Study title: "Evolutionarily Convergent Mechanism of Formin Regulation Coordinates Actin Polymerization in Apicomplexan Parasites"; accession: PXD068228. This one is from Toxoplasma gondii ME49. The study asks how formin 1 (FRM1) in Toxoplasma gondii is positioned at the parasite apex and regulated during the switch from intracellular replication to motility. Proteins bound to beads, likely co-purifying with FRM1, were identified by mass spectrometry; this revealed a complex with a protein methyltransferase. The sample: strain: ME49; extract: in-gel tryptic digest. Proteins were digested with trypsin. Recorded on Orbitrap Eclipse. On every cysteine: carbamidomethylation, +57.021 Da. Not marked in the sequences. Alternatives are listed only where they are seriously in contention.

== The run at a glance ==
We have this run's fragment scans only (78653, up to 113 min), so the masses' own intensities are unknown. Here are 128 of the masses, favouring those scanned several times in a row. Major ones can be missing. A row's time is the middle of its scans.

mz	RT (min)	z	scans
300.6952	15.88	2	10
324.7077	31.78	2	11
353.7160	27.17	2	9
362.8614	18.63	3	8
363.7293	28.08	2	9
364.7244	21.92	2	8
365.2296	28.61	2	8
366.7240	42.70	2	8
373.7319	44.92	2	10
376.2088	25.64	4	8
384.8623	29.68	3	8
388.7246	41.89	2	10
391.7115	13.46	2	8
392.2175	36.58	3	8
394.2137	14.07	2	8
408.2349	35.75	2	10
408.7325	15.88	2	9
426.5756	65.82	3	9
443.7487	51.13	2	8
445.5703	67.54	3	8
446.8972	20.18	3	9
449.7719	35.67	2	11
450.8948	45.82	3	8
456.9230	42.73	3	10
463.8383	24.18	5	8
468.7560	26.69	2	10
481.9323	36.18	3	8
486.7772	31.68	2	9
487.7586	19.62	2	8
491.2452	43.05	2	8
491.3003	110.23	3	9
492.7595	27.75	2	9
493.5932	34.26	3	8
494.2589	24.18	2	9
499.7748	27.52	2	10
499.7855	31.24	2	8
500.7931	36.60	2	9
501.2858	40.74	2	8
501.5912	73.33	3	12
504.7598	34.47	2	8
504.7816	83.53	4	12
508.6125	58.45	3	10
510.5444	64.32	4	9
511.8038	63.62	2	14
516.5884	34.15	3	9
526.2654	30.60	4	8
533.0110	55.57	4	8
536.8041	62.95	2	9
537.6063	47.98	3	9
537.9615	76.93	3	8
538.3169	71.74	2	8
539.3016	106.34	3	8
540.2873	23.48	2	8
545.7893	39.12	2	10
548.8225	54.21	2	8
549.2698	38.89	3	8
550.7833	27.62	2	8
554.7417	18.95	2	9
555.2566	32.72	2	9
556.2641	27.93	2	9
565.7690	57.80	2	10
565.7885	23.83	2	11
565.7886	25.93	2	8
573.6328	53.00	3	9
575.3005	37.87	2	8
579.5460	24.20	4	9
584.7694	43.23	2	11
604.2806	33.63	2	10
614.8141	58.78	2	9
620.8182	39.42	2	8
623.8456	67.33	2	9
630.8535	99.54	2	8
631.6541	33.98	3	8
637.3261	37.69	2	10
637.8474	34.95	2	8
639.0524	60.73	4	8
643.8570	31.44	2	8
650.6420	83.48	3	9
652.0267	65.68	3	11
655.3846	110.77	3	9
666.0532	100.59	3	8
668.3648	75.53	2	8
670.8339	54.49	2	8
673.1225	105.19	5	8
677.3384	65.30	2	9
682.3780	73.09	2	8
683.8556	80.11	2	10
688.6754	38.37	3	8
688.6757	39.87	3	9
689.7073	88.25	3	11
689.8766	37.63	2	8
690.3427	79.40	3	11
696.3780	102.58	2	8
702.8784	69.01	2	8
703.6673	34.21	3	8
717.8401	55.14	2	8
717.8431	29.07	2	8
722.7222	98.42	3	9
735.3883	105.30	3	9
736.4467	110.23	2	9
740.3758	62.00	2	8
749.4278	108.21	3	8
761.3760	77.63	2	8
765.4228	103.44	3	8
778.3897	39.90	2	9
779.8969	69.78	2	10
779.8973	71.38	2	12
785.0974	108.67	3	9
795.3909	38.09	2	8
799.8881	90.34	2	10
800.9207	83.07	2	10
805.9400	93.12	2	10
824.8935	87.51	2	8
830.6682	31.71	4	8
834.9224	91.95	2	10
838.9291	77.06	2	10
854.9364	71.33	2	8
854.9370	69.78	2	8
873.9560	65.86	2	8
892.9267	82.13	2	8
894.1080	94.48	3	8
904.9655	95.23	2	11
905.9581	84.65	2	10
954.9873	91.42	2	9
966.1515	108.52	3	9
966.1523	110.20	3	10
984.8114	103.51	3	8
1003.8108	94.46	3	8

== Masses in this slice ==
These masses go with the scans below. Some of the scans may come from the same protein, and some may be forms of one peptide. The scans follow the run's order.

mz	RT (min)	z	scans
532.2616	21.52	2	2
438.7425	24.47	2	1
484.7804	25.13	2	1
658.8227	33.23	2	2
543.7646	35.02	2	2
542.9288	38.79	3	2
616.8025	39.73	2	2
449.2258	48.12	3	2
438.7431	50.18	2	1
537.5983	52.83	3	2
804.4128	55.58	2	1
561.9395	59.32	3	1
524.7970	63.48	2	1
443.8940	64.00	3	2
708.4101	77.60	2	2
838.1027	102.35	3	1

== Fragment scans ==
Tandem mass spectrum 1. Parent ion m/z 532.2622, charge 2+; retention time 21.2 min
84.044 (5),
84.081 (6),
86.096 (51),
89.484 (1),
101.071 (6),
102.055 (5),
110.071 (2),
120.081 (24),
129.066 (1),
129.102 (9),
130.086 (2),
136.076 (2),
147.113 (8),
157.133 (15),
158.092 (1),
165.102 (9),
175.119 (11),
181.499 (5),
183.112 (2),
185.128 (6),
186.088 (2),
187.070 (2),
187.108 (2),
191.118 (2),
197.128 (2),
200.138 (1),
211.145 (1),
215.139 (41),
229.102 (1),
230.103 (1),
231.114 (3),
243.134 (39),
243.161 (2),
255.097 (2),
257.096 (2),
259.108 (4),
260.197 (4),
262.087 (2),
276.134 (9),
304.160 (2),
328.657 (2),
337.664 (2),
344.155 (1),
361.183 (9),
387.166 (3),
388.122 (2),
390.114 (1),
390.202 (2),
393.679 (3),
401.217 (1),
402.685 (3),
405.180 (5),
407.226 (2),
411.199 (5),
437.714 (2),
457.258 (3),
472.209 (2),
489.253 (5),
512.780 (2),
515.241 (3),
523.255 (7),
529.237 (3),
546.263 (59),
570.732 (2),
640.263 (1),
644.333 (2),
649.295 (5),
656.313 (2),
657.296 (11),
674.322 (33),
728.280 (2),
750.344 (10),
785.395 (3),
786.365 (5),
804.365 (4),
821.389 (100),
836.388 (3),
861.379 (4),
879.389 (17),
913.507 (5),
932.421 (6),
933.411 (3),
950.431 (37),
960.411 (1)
Hits:
1. IEFQGQGER	very high
From: Myosin H (TGME49_243250, A0A125YQD4)
Marked peaks: y7 (821.39), y5 (546.26), immonium L/I (86.10), a2 (215.14), b2 (243.13), y8 (950.43), y6 (674.32), immonium F (120.08), y6-NH3 (657.30), y1 (175.12), y3 (361.18), internal FQ (276.13), precursor-H2O²⁺ (523.26), y8-H2O (932.42), immonium Q (101.07), internal EFQ (405.18), y7²⁺ (411.20), immonium E (102.06), immonium E-H2O (84.04), y7-NH3 (804.37), y5-NH3 (529.24), internal EFQ-H2O (387.17), y7-NH3²⁺ (402.69), y8-NH3 (933.41), b3 (390.20), y6²⁺ (337.66), y6-H2O (656.31), y6-H2O²⁺ (328.66), y2 (304.16), internal QG (186.09), internal GE (187.07), y1-NH3 (158.09), y3-NH3 (344.16)

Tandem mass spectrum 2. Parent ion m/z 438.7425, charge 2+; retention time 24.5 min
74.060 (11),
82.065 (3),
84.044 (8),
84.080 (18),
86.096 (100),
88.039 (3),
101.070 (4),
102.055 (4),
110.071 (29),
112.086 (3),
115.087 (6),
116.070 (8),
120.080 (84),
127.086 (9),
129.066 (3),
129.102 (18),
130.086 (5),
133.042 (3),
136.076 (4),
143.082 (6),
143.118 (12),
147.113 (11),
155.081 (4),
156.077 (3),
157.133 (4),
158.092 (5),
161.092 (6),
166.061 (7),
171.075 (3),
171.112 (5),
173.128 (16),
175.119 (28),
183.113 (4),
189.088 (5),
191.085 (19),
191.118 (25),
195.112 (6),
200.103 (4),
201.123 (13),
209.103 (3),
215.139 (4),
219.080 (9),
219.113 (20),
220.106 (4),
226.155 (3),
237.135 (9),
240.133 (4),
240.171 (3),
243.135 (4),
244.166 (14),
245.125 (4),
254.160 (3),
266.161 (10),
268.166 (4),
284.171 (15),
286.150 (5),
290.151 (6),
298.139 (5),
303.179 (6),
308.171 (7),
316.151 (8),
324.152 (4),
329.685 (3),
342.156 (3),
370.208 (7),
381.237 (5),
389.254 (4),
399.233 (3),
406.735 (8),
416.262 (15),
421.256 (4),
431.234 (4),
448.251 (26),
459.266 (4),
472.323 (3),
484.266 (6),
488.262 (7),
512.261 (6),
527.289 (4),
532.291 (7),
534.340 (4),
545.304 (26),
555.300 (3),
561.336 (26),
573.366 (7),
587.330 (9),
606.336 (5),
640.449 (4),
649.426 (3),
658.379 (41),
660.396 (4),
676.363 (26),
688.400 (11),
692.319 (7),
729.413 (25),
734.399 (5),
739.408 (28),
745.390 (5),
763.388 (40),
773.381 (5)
Hits:
1. LSDISVSR	very high
From: FHA domain-containing protein (TGME49_287980, S8G7X5)
Marked peaks: immonium L/I (86.10), y7 (763.39), y1 (175.12), y5 (561.34), y4 (448.25), y6 (676.36), a2 (173.13), b2 (201.12), b3 (316.15), b3-H2O (298.14), y1-NH3 (158.09), y7-H2O (745.39), b2-H2O (183.11), y2-NH3 (245.13), immonium R-NH3 (112.09), immonium D (88.04)

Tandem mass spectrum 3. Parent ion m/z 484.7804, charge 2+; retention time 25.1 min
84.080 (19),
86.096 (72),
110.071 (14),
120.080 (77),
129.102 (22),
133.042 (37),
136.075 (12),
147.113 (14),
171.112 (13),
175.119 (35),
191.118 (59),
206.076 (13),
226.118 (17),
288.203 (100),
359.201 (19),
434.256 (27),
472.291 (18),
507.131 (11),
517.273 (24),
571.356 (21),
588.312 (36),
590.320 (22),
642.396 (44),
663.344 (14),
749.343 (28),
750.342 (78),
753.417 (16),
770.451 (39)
Hits:
1. TPQAVLSPR	very high
From: FHA domain-containing protein (TGME49_287980, S8G7X5)
Marked peaks: immonium L/I (86.10), y6 (642.40), y7 (770.45), y1 (175.12), y8²⁺ (434.26), y5 (571.36), y3 (359.20), y4 (472.29), y7-NH3 (753.42), a2 (171.11)

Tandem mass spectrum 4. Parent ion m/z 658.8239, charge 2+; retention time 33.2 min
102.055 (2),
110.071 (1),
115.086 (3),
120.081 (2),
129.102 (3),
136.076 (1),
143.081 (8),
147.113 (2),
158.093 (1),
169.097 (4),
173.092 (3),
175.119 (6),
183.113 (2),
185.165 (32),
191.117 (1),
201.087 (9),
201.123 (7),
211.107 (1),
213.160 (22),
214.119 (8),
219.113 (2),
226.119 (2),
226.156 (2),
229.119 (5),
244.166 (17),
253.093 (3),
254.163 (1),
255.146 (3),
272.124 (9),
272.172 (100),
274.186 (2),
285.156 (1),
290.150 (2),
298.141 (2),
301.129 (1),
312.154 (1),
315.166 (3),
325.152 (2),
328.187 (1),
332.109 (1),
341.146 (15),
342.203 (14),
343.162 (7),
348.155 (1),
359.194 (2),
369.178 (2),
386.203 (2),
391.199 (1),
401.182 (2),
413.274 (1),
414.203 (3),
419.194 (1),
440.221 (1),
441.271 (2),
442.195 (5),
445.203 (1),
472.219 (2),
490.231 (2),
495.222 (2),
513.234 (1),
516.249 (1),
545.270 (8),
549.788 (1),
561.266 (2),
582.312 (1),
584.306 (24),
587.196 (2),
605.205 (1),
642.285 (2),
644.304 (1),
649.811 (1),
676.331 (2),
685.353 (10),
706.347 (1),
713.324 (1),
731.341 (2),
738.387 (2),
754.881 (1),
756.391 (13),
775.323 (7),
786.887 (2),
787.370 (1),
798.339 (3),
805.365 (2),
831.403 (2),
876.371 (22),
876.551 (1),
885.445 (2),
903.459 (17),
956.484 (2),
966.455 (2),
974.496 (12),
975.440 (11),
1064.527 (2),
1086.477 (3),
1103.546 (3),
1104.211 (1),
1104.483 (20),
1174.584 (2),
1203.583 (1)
Hits:
1. AAAEAFATPQDPK	high
From: Uncharacterized protein (TGME49_320015, A0A125YTB1)
Marked peaks: y5 (584.31), y8 (903.46), y2 (244.17), internal PQD (341.15), y7 (756.39), y9 (974.50), y6 (685.35), internal AAE (272.12), b3 (214.12), b2 (143.08), b4 (343.16), internal TPQD (442.20), a2 (115.09), y1-H2O (129.10), b5 (414.20), a4 (315.17), y10 (1103.55), immonium F (120.08), y3 (359.19), y2-H2O (226.16), y1 (147.11), b6 (561.27), y7-H2O (738.39), y8-H2O (885.45), internal AFA (290.15), y9-H2O (956.48), b4-H2O (325.15), immonium E (102.06), a5 (386.20), y11 (1174.58), internal AFAT (391.20), internal AEAF (419.19), internal EAF (348.16)
Probable co-eluting peptide: LVEVTDDGTDPR/2 at m/z 658.82, with y1 (175.12), b2 (213.16), y2 (272.17), b3 (342.20), b4 (441.27), y5 (545.27), y7 (775.32), y8 (876.37), y9 (975.44), y10 (1104.48)

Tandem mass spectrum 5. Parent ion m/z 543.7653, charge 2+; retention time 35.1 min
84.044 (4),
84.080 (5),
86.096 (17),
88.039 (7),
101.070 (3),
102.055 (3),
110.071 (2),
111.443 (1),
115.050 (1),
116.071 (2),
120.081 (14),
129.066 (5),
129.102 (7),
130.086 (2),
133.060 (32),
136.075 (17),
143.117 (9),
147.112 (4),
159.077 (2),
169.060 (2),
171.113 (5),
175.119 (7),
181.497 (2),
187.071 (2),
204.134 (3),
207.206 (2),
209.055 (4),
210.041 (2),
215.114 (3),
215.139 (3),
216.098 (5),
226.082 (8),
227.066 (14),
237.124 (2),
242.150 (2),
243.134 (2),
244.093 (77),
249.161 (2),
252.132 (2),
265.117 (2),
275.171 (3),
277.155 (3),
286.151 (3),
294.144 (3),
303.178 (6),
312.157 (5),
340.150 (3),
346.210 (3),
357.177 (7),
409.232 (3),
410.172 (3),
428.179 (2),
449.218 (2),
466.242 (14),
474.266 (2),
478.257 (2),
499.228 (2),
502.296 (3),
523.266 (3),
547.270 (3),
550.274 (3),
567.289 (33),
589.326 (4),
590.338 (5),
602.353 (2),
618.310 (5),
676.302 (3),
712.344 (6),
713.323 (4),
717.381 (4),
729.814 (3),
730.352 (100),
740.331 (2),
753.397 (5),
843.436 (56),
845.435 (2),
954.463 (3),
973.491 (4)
Hits:
1. DQIYTYAGR	very high
From: Myosin H (TGME49_243250, A0A125YQD4)
Marked peaks: y6 (730.35), b2 (244.09), y7 (843.44), y5 (567.29), immonium Y (136.08), immonium L/I (86.10), b2-NH3 (227.07), y4 (466.24), b2-H2O (226.08), a1 (88.04), y1 (175.12), b3 (357.18), y6-H2O (712.34), y3 (303.18), a2 (216.10), internal AG (129.07), immonium Q-NH3 (84.04), y6-NH3 (713.32), immonium Q (101.07), b3-NH3 (340.15), internal YTY-H2O (410.17), y8-NH3 (954.46), y3-NH3 (286.15), y2-NH3 (215.11), internal IY (277.16), y4-NH3 (449.22), internal YT-CO (237.12), internal IY-CO (249.16), internal YT (265.12), internal YTY (428.18), internal QI (242.15)

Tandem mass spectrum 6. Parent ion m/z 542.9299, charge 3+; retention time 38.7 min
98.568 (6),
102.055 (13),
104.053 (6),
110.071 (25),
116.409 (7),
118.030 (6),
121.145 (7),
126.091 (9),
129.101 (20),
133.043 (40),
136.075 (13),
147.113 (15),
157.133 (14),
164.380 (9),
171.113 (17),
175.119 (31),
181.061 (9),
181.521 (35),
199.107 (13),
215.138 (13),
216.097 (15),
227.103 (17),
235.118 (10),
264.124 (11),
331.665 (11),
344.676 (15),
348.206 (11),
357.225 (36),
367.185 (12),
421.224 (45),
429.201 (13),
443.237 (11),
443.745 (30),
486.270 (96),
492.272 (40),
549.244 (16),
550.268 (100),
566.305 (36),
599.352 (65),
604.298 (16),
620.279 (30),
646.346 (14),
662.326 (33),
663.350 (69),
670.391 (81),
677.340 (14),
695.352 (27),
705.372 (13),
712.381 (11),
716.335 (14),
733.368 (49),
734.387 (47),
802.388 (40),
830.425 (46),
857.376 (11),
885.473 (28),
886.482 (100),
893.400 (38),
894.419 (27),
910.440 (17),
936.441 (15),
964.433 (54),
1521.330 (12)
Hits:
1. LPHANEACALEVM[+15.9949]R	very high
From: Myosin H (TGME49_243250, A0A125YQD4)
Marked peaks: y4 (550.27), y4-CH4SO (486.27), y6-CH4SO (670.39), y5 (663.35), y5-CH4SO (599.35), b9 (964.43), b7 (733.37), y6 (734.39), y7-CH4SO (830.43), y3 (421.22), immonium C(cam) (133.04), b8 (893.40), y3-CH4SO (357.23), b6 (662.33), y1 (175.12), internal PHANEA (620.28), y7 (894.42), immonium H (110.07), internal PHANE (549.24), a9 (936.44), b7-NH3 (716.34), a7 (705.37), immonium E (102.06), b7²⁺ (367.19), b6²⁺ (331.67), b3 (348.21), immonium M (104.05)

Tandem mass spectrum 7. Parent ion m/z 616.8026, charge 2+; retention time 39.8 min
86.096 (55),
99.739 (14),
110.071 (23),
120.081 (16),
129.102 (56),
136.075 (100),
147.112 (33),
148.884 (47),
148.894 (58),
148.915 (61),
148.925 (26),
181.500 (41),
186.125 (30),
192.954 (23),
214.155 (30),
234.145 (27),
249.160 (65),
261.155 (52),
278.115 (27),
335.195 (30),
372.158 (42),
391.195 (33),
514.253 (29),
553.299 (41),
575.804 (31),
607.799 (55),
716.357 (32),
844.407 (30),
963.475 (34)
Hits:
1. QLM[+15.9949]QYFATSK	very high
From: Myosin H (TGME49_243250, A0A125YQD4)
Marked peaks: immonium Y (136.08), y1-H2O (129.10), precursor-H2O²⁺ (607.80), immonium L/I (86.10), b3-NH3 (372.16), y5 (553.30), y1 (147.11), y6 (716.36), y3 (335.20), a2 (214.16), y7 (844.41), y2 (234.15), immonium F (120.08)

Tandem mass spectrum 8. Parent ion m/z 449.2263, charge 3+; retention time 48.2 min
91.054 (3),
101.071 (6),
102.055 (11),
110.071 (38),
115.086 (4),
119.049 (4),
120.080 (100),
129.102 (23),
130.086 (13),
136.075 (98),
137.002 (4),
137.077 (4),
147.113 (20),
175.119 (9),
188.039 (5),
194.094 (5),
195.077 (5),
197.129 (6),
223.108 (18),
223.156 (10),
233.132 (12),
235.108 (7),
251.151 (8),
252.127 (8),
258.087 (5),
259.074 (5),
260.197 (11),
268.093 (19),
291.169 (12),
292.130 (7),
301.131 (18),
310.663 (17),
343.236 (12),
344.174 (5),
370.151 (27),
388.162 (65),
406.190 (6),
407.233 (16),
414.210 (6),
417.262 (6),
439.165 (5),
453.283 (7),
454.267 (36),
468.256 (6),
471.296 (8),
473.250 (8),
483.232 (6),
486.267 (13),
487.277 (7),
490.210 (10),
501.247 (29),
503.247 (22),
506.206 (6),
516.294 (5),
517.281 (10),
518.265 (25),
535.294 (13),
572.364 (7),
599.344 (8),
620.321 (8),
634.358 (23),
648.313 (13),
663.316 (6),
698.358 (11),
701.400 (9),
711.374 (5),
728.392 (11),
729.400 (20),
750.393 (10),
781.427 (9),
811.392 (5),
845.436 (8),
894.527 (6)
Hits:
1. SYHIFYQM[+15.9949]IK	very high
From: Myosin H (TGME49_243250, A0A125YQD4)
Marked peaks: immonium F (120.08), immonium Y (136.08), b3 (388.16), immonium H (110.07), b4 (501.25), b3-H2O (370.15), y4-NH3 (518.27), y1-H2O (129.10), y5-CH4SO (634.36), y1 (147.11), a2 (223.11), internal YH (301.13), y3 (407.23), b5 (648.31), y1-NH3 (130.09), y4 (535.29), y3-CH4SO (343.24), y5 (698.36), y2 (260.20), internal HI-CO (223.16), y4-H2O (517.28), y6-CH4SO (781.43), y4-CH4SO (471.30), internal HI (251.15), a5 (620.32), a4 (473.25), y6 (845.44), internal YQ (292.13), immonium Q (101.07), b4-H2O (483.23), b6²⁺ (406.19), b6 (811.39), internal YQM[+15.9949] (439.17), immonium Y iso1 (137.08)

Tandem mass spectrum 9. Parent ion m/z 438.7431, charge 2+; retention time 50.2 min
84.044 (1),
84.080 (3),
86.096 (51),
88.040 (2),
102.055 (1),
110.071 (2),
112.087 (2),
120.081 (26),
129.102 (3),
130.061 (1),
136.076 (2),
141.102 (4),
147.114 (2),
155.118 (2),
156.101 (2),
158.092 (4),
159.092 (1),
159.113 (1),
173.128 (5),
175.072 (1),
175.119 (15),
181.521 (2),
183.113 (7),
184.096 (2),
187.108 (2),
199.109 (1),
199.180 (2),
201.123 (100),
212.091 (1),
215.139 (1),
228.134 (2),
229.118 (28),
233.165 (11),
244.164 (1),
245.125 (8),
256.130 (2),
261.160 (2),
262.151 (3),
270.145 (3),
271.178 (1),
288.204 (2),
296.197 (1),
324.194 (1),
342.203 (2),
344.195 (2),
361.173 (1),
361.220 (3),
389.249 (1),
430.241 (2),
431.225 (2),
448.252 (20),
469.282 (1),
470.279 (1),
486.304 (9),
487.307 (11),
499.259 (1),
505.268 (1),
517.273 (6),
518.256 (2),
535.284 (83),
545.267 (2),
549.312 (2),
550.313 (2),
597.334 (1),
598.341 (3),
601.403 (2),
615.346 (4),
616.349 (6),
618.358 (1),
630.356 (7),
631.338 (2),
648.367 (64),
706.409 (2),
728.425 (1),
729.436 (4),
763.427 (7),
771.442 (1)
The same precursor as scan 2, but 26 min later. Recurring here: that scan's b2, y1 and y4.
Hits:
1. LSDISVSR	high
2. LSIDSVSR	very low
The order of two neighbouring residues is in doubt.
From: FHA domain-containing protein (TGME49_287980, S8G7X5)
Marked peaks (best match): b2 (201.12), immonium L/I (86.10), y4 (448.25), y1 (175.12), y2-NH3 (245.13), b2-H2O (183.11), a2 (173.13), y1-NH3 (158.09), y2 (262.15), y3 (361.22), immonium R-NH3 (112.09), y3-NH3 (344.20), y4-H2O (430.24), y4-NH3 (431.23), immonium D (88.04)

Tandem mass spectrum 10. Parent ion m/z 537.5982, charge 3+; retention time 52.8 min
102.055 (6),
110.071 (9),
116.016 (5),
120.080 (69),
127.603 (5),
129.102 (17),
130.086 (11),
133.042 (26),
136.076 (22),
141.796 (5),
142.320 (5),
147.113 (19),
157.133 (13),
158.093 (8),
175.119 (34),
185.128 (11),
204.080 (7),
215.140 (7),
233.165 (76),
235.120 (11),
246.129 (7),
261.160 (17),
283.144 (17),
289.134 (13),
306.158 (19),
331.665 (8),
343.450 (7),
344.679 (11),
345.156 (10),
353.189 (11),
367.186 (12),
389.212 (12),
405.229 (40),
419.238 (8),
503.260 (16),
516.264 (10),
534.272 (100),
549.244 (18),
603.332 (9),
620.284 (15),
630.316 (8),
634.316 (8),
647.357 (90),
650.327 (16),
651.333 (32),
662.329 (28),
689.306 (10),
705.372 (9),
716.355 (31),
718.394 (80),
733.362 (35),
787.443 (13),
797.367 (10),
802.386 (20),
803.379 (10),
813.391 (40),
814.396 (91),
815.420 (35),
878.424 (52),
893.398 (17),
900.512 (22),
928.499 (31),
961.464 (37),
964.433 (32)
Relative to scan 6, this peptide measures about 16.00 Da lighter. Recurring here: that scan's b6, b6²⁺, b7, b7²⁺, b8, b9 and y1. Shifted by that mass: that scan's y3 to 405.23, y4 to 534.27, y5 to 647.36, y6 to 718.39, y7 to 878.42.
Hits:
1. LPHANEACALEVMR	very high
From: Myosin H (TGME49_243250, A0A125YQD4)
Marked peaks: y4 (534.27), y5 (647.36), y6 (718.39), y7 (878.42), y3 (405.23), b7 (733.36), y1 (175.12), b9 (964.43), b6 (662.33), immonium C(cam) (133.04), y2 (306.16), internal PHANE (549.24), b8 (893.40), internal PHANEA (620.28), internal AL-CO (157.13), y2-NH3 (289.13), b7²⁺ (367.19), internal AL (185.13), internal PH (235.12), y4-H2O (516.26), immonium H (110.07), a7 (705.37), b6²⁺ (331.67), b4 (419.24), y1-NH3 (158.09), immonium E (102.06)
Probable co-eluting peptide: LFYFNNQK/2 at m/z 537.27, with y1 (147.11), b2 (261.16), y3 (389.21), y4 (503.26), y5 (650.33), y6 (813.39)

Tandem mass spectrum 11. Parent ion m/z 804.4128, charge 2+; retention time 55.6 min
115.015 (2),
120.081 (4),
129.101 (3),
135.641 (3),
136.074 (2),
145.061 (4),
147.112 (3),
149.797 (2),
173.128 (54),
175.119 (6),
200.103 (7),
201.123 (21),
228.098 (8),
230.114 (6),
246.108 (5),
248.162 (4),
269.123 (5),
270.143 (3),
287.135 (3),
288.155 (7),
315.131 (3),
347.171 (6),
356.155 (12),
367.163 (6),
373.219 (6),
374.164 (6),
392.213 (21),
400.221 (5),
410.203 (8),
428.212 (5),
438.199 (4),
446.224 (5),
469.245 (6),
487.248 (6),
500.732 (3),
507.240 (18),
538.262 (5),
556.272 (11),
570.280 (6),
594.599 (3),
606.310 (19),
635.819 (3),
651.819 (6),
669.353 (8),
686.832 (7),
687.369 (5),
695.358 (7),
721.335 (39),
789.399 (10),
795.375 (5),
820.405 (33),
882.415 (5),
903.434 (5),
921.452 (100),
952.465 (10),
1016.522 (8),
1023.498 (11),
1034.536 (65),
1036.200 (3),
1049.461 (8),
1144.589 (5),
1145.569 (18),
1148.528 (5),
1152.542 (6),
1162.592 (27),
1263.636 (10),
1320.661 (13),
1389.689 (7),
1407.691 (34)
Hits:
1. SISGTQLTVDVDGSTK	very high
From: Myosin H (TGME49_243250, A0A125YQD4)
Marked peaks: y9 (921.45), y10 (1034.54), a2 (173.13), y7 (721.34), y14 (1407.69), y8 (820.41), y11 (1162.59), y4 (392.21), b2 (201.12), y6 (606.31), y5 (507.24), y11-NH3 (1145.57), y13 (1320.66), b6-H2O (556.27), y12 (1263.64), y10-H2O (1016.52), internal SGT-H2O (228.10), b7-H2O (669.35), y14-H2O (1389.69), b3 (288.16), internal TQ (230.11), internal SGTQ (374.16), internal GTQL (400.22), b5-H2O (428.21), internal SGT (246.11), internal GTQ-H2O (269.12), y11-H2O (1144.59), b7 (687.37), y9-H2O (903.43), b5 (446.22), internal SG (145.06), y2 (248.16), b3-H2O (270.14), internal GTQ (287.14), y1-H2O (129.10), y1 (147.11)

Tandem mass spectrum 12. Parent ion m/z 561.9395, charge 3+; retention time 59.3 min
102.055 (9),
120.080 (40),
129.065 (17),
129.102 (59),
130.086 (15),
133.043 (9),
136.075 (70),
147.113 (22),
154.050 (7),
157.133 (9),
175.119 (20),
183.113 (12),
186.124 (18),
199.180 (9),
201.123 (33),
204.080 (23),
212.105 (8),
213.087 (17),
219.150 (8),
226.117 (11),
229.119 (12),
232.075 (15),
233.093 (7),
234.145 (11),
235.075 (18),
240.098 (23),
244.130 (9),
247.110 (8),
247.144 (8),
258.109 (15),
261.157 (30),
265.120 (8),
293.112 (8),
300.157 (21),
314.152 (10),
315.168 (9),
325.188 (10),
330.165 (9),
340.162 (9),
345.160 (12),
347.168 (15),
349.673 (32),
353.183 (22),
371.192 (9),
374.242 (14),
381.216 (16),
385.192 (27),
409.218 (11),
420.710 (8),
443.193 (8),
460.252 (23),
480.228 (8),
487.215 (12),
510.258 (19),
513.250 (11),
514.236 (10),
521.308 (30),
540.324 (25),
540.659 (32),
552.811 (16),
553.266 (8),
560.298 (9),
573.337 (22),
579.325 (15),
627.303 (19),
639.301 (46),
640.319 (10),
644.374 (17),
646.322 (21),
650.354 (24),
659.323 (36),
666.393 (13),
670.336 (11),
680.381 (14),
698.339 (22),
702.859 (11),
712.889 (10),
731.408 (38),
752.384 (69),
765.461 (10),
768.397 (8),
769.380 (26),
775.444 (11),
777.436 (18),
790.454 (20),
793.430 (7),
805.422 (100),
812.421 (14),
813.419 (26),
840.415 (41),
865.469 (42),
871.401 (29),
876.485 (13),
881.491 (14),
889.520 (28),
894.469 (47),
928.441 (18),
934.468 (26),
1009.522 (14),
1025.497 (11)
Hits:
1. CALKDAPDYEFLNK	very high
From: Myosin H (TGME49_243250, A0A125YQD4)
Marked peaks: immonium Y (136.08), y1-H2O (129.10), immonium F (120.08), b6 (659.32), y4 (521.31), y2 (261.16), b8 (871.40), y6 (813.42), y5 (650.35), a2 (204.08), y1 (147.11), y7 (928.44), y1-NH3 (130.09), b2 (232.08), y3 (374.24), b3 (345.16), y11²⁺ (670.34), y8²⁺ (513.25), y8 (1025.50), b6²⁺ (330.17), internal KDA (315.17), immonium E (102.06), a1 (133.04), y2-NH3 (244.13), internal YEFL (553.27)

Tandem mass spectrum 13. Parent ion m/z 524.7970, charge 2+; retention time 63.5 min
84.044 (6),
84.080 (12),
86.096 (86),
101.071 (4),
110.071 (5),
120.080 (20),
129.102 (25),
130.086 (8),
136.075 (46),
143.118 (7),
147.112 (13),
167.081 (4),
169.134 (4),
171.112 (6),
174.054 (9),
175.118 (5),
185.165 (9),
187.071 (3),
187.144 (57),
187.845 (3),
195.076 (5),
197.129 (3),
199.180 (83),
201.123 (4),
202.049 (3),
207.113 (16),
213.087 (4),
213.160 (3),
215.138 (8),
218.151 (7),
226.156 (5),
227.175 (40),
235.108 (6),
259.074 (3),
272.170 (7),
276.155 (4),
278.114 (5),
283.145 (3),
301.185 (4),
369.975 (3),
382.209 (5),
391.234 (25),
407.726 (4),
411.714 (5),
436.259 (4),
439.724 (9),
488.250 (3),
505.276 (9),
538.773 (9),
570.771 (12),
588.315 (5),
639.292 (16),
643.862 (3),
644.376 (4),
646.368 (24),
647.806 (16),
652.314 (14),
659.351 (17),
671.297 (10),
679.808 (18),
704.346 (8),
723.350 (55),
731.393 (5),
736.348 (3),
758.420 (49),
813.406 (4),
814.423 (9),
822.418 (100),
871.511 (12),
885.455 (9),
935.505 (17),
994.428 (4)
Hits:
1. LLVAM[+15.9949]NPFK	very high
From: Myosin H (TGME49_243250, A0A125YQD4)
Marked peaks: y7 (822.42), immonium L/I (86.10), a2 (199.18), y6 (723.35), y7-CH4SO (758.42), b2 (227.18), y1-H2O (129.10), y3 (391.23), immonium F (120.08), y6-CH4SO (659.35), y8 (935.51), y5 (652.31), y1 (147.11), immonium K-NH3 (84.08), b8-NH3 (885.46), internal LV-CO (185.17), y4 (505.28), y1-NH3 (130.09), internal VA-CO (143.12), internal VA (171.11), y5-CH4SO (588.32), y7²⁺ (411.71), y4-NH3 (488.25), internal LV (213.16)

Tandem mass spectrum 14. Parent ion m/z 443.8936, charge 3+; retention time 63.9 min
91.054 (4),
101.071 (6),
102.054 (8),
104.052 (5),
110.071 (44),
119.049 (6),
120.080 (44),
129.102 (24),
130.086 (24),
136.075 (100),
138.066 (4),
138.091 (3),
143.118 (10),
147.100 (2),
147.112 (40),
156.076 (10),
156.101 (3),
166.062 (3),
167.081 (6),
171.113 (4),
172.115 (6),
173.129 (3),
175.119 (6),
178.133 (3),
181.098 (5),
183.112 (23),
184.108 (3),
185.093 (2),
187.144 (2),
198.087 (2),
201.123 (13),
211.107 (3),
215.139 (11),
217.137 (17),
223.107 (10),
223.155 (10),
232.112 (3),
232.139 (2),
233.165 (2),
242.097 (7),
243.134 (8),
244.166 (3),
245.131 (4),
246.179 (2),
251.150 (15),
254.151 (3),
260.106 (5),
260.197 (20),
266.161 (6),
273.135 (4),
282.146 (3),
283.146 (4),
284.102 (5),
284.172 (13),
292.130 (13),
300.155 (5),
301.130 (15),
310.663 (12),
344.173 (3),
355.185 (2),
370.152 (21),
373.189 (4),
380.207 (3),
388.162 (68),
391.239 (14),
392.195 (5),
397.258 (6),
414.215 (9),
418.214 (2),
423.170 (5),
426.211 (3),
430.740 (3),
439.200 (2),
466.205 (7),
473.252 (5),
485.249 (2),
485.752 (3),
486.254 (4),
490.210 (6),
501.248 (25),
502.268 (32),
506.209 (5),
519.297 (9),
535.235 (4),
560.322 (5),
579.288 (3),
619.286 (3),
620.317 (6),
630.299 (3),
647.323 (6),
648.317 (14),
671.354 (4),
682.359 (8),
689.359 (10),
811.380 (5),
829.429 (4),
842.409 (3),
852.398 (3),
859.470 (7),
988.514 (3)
Relative to scan 8, the neutral mass is about 16.00 Da lighter. Recurring here: that scan's b3, b4, b5, b6, y1 and y2. Moved by the same mass: that scan's y3 to 391.24, y4 to 519.30, y5 to 682.36, y6 to 829.43.
Hits:
1. SYHIFYQMIK	very high
From: Myosin H (TGME49_243250, A0A125YQD4)
Marked peaks: immonium Y (136.08), b3 (388.16), immonium H (110.07), immonium F (120.08), y1 (147.11), y4-NH3 (502.27), b4 (501.25), y1-H2O (129.10), y1-NH3 (130.09), b3-H2O (370.15), y2 (260.20), internal MI-CO (217.14), internal HI (251.15), internal YH (301.13), y3 (391.24), b5 (648.32), internal YQ (292.13), a2 (223.11), internal HI-CO (223.16), y4 (519.30), internal YHI (414.22), y5 (682.36), immonium Q (101.07), a5 (620.32), internal QM (260.11), b6 (811.38), internal YQM (423.17), a4 (473.25), immonium M (104.05), internal YH-CO (273.14), internal QMI (373.19), y6 (829.43), internal MI (245.13), b5-H2O (630.30), internal QM-CO (232.11), internal FYQ (439.20)

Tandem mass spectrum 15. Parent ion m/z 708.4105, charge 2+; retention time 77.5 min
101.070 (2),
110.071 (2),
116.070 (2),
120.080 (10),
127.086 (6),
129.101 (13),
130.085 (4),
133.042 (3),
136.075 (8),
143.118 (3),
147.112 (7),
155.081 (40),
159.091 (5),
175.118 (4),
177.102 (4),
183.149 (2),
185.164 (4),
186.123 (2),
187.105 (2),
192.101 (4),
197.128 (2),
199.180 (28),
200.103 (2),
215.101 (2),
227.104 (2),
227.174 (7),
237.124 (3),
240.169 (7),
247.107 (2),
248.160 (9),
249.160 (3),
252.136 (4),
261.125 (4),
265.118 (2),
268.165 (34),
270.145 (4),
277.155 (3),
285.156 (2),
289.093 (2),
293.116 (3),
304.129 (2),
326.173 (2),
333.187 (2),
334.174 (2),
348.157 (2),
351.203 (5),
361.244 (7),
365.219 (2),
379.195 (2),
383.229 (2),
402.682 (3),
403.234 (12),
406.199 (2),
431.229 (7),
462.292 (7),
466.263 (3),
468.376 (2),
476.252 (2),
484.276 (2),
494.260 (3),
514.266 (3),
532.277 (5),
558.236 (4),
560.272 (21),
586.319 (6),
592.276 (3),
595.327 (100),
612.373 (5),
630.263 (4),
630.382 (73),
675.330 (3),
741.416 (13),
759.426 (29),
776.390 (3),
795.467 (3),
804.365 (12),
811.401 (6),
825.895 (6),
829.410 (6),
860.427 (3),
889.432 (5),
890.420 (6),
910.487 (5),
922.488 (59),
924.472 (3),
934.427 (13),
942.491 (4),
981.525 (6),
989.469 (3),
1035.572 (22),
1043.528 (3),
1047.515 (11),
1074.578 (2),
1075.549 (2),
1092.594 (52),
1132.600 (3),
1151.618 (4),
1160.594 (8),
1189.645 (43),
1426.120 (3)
Hits:
1. LIPGLYEPATLTK	very high
From: Myosin H (TGME49_243250, A0A125YQD4)
Marked peaks: y11²⁺ (595.33), y6 (630.38), y8 (922.49), y10 (1092.59), y11 (1189.65), internal PG (155.08), internal IPG (268.17), y7 (759.43), a2 (199.18), y9 (1035.57), internal PGLYE (560.27), y1-H2O (129.10), y7-H2O (741.42), y2 (248.16), immonium Y (136.08), y4 (462.29), y1 (147.11), b2 (227.17), internal PGLY (431.23), y3 (361.24), y11-H2O²⁺ (586.32), internal PG-CO (127.09), y6-H2O (612.37), internal PAT (270.15), y1-NH3 (130.09), internal PAT-H2O (252.14), internal LY (277.16), internal LY-CO (249.16), internal PATLT (484.28), internal GLY (334.17), y10-H2O (1074.58), internal PATL (383.23), internal LYE (406.20), internal EP (227.10)

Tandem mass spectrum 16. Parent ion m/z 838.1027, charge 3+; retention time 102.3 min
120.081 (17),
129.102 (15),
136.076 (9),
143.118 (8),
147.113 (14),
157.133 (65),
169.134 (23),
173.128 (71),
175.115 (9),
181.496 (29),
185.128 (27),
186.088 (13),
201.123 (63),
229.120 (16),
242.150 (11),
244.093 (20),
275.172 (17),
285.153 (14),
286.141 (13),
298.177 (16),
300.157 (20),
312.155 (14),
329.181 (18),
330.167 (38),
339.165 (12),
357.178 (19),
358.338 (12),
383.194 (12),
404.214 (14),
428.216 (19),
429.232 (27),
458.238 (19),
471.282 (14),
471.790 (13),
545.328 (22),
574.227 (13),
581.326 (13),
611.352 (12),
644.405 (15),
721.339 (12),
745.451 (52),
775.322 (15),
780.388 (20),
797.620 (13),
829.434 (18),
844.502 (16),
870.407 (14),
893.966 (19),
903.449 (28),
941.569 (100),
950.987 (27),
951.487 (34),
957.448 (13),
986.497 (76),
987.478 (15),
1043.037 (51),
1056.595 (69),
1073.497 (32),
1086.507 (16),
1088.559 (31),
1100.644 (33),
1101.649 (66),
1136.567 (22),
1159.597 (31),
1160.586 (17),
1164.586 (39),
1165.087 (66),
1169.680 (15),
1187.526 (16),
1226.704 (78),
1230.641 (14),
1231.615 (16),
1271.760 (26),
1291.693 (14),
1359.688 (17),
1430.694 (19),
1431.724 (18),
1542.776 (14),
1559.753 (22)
Hits:
1. TVEVADCLNANVGIDPVTVVDLAK	very high
From: Myosin H (TGME49_243250, A0A125YQD4)
Marked peaks: y9 (941.57), y12 (1226.70), a2 (173.13), y10 (1056.60), b2 (201.12), y7 (745.45), b3 (330.17), b10 (1073.50), b4 (429.23), y5 (545.33), internal EVA (300.16), b11 (1187.53), y8 (844.50), internal PVT (298.18), y6 (644.41), b7 (775.32), y1-H2O (129.10), y11 (1169.68), y9²⁺ (471.28), y1 (147.11), b8-H2O (870.41), b3-H2O (312.16), internal ANV (285.15), internal VAD (286.14), internal GIDP (383.19)

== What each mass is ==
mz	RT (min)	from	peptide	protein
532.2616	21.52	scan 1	IEFQGQGER	Myosin H (A0A125YQD4)
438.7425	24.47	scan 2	LSDISVSR	FHA domain-containing protein (S8G7X5)
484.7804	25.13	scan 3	TPQAVLSPR	FHA domain-containing protein (S8G7X5)
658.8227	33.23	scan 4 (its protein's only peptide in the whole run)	AAAEAFATPQDPK	Uncharacterized protein (A0A125YTB1) (rests on one peptide)
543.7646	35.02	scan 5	DQIYTYAGR	Myosin H (A0A125YQD4)
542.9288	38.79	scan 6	LPHANEACALEVM[+15.9949]R	Myosin H (A0A125YQD4)
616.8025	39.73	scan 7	QLM[+15.9949]QYFATSK	Myosin H (A0A125YQD4)
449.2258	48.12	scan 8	SYHIFYQM[+15.9949]IK	Myosin H (A0A125YQD4)
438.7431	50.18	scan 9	LSDISVSR	FHA domain-containing protein (S8G7X5)
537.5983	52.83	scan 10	LPHANEACALEVMR	Myosin H (A0A125YQD4)
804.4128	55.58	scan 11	SISGTQLTVDVDGSTK	Myosin H (A0A125YQD4)
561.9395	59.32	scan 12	CALKDAPDYEFLNK	Myosin H (A0A125YQD4)
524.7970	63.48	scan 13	LLVAM[+15.9949]NPFK	Myosin H (A0A125YQD4)
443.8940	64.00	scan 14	SYHIFYQMIK	Myosin H (A0A125YQD4)
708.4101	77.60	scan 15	LIPGLYEPATLTK	Myosin H (A0A125YQD4)
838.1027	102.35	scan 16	TVEVADCLNANVGIDPVTVVDLAK	Myosin H (A0A125YQD4)

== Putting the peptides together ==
- Scans 1, 5, 6, 7, 8, 10, 11, 12, 13, 14, 15 and 16: 10 peptides of Myosin H (TGME49_243250, A0A125YQD4). These scans cover residues 51-104, 110-140, 194-203, 268-286 and 296-309 of its 1513 residues.
- Scans 2, 3 and 9: 2 peptides of FHA domain-containing protein (TGME49_287980, S8G7X5). These scans cover residues 807-814 and 988-996 of its 1141 residues.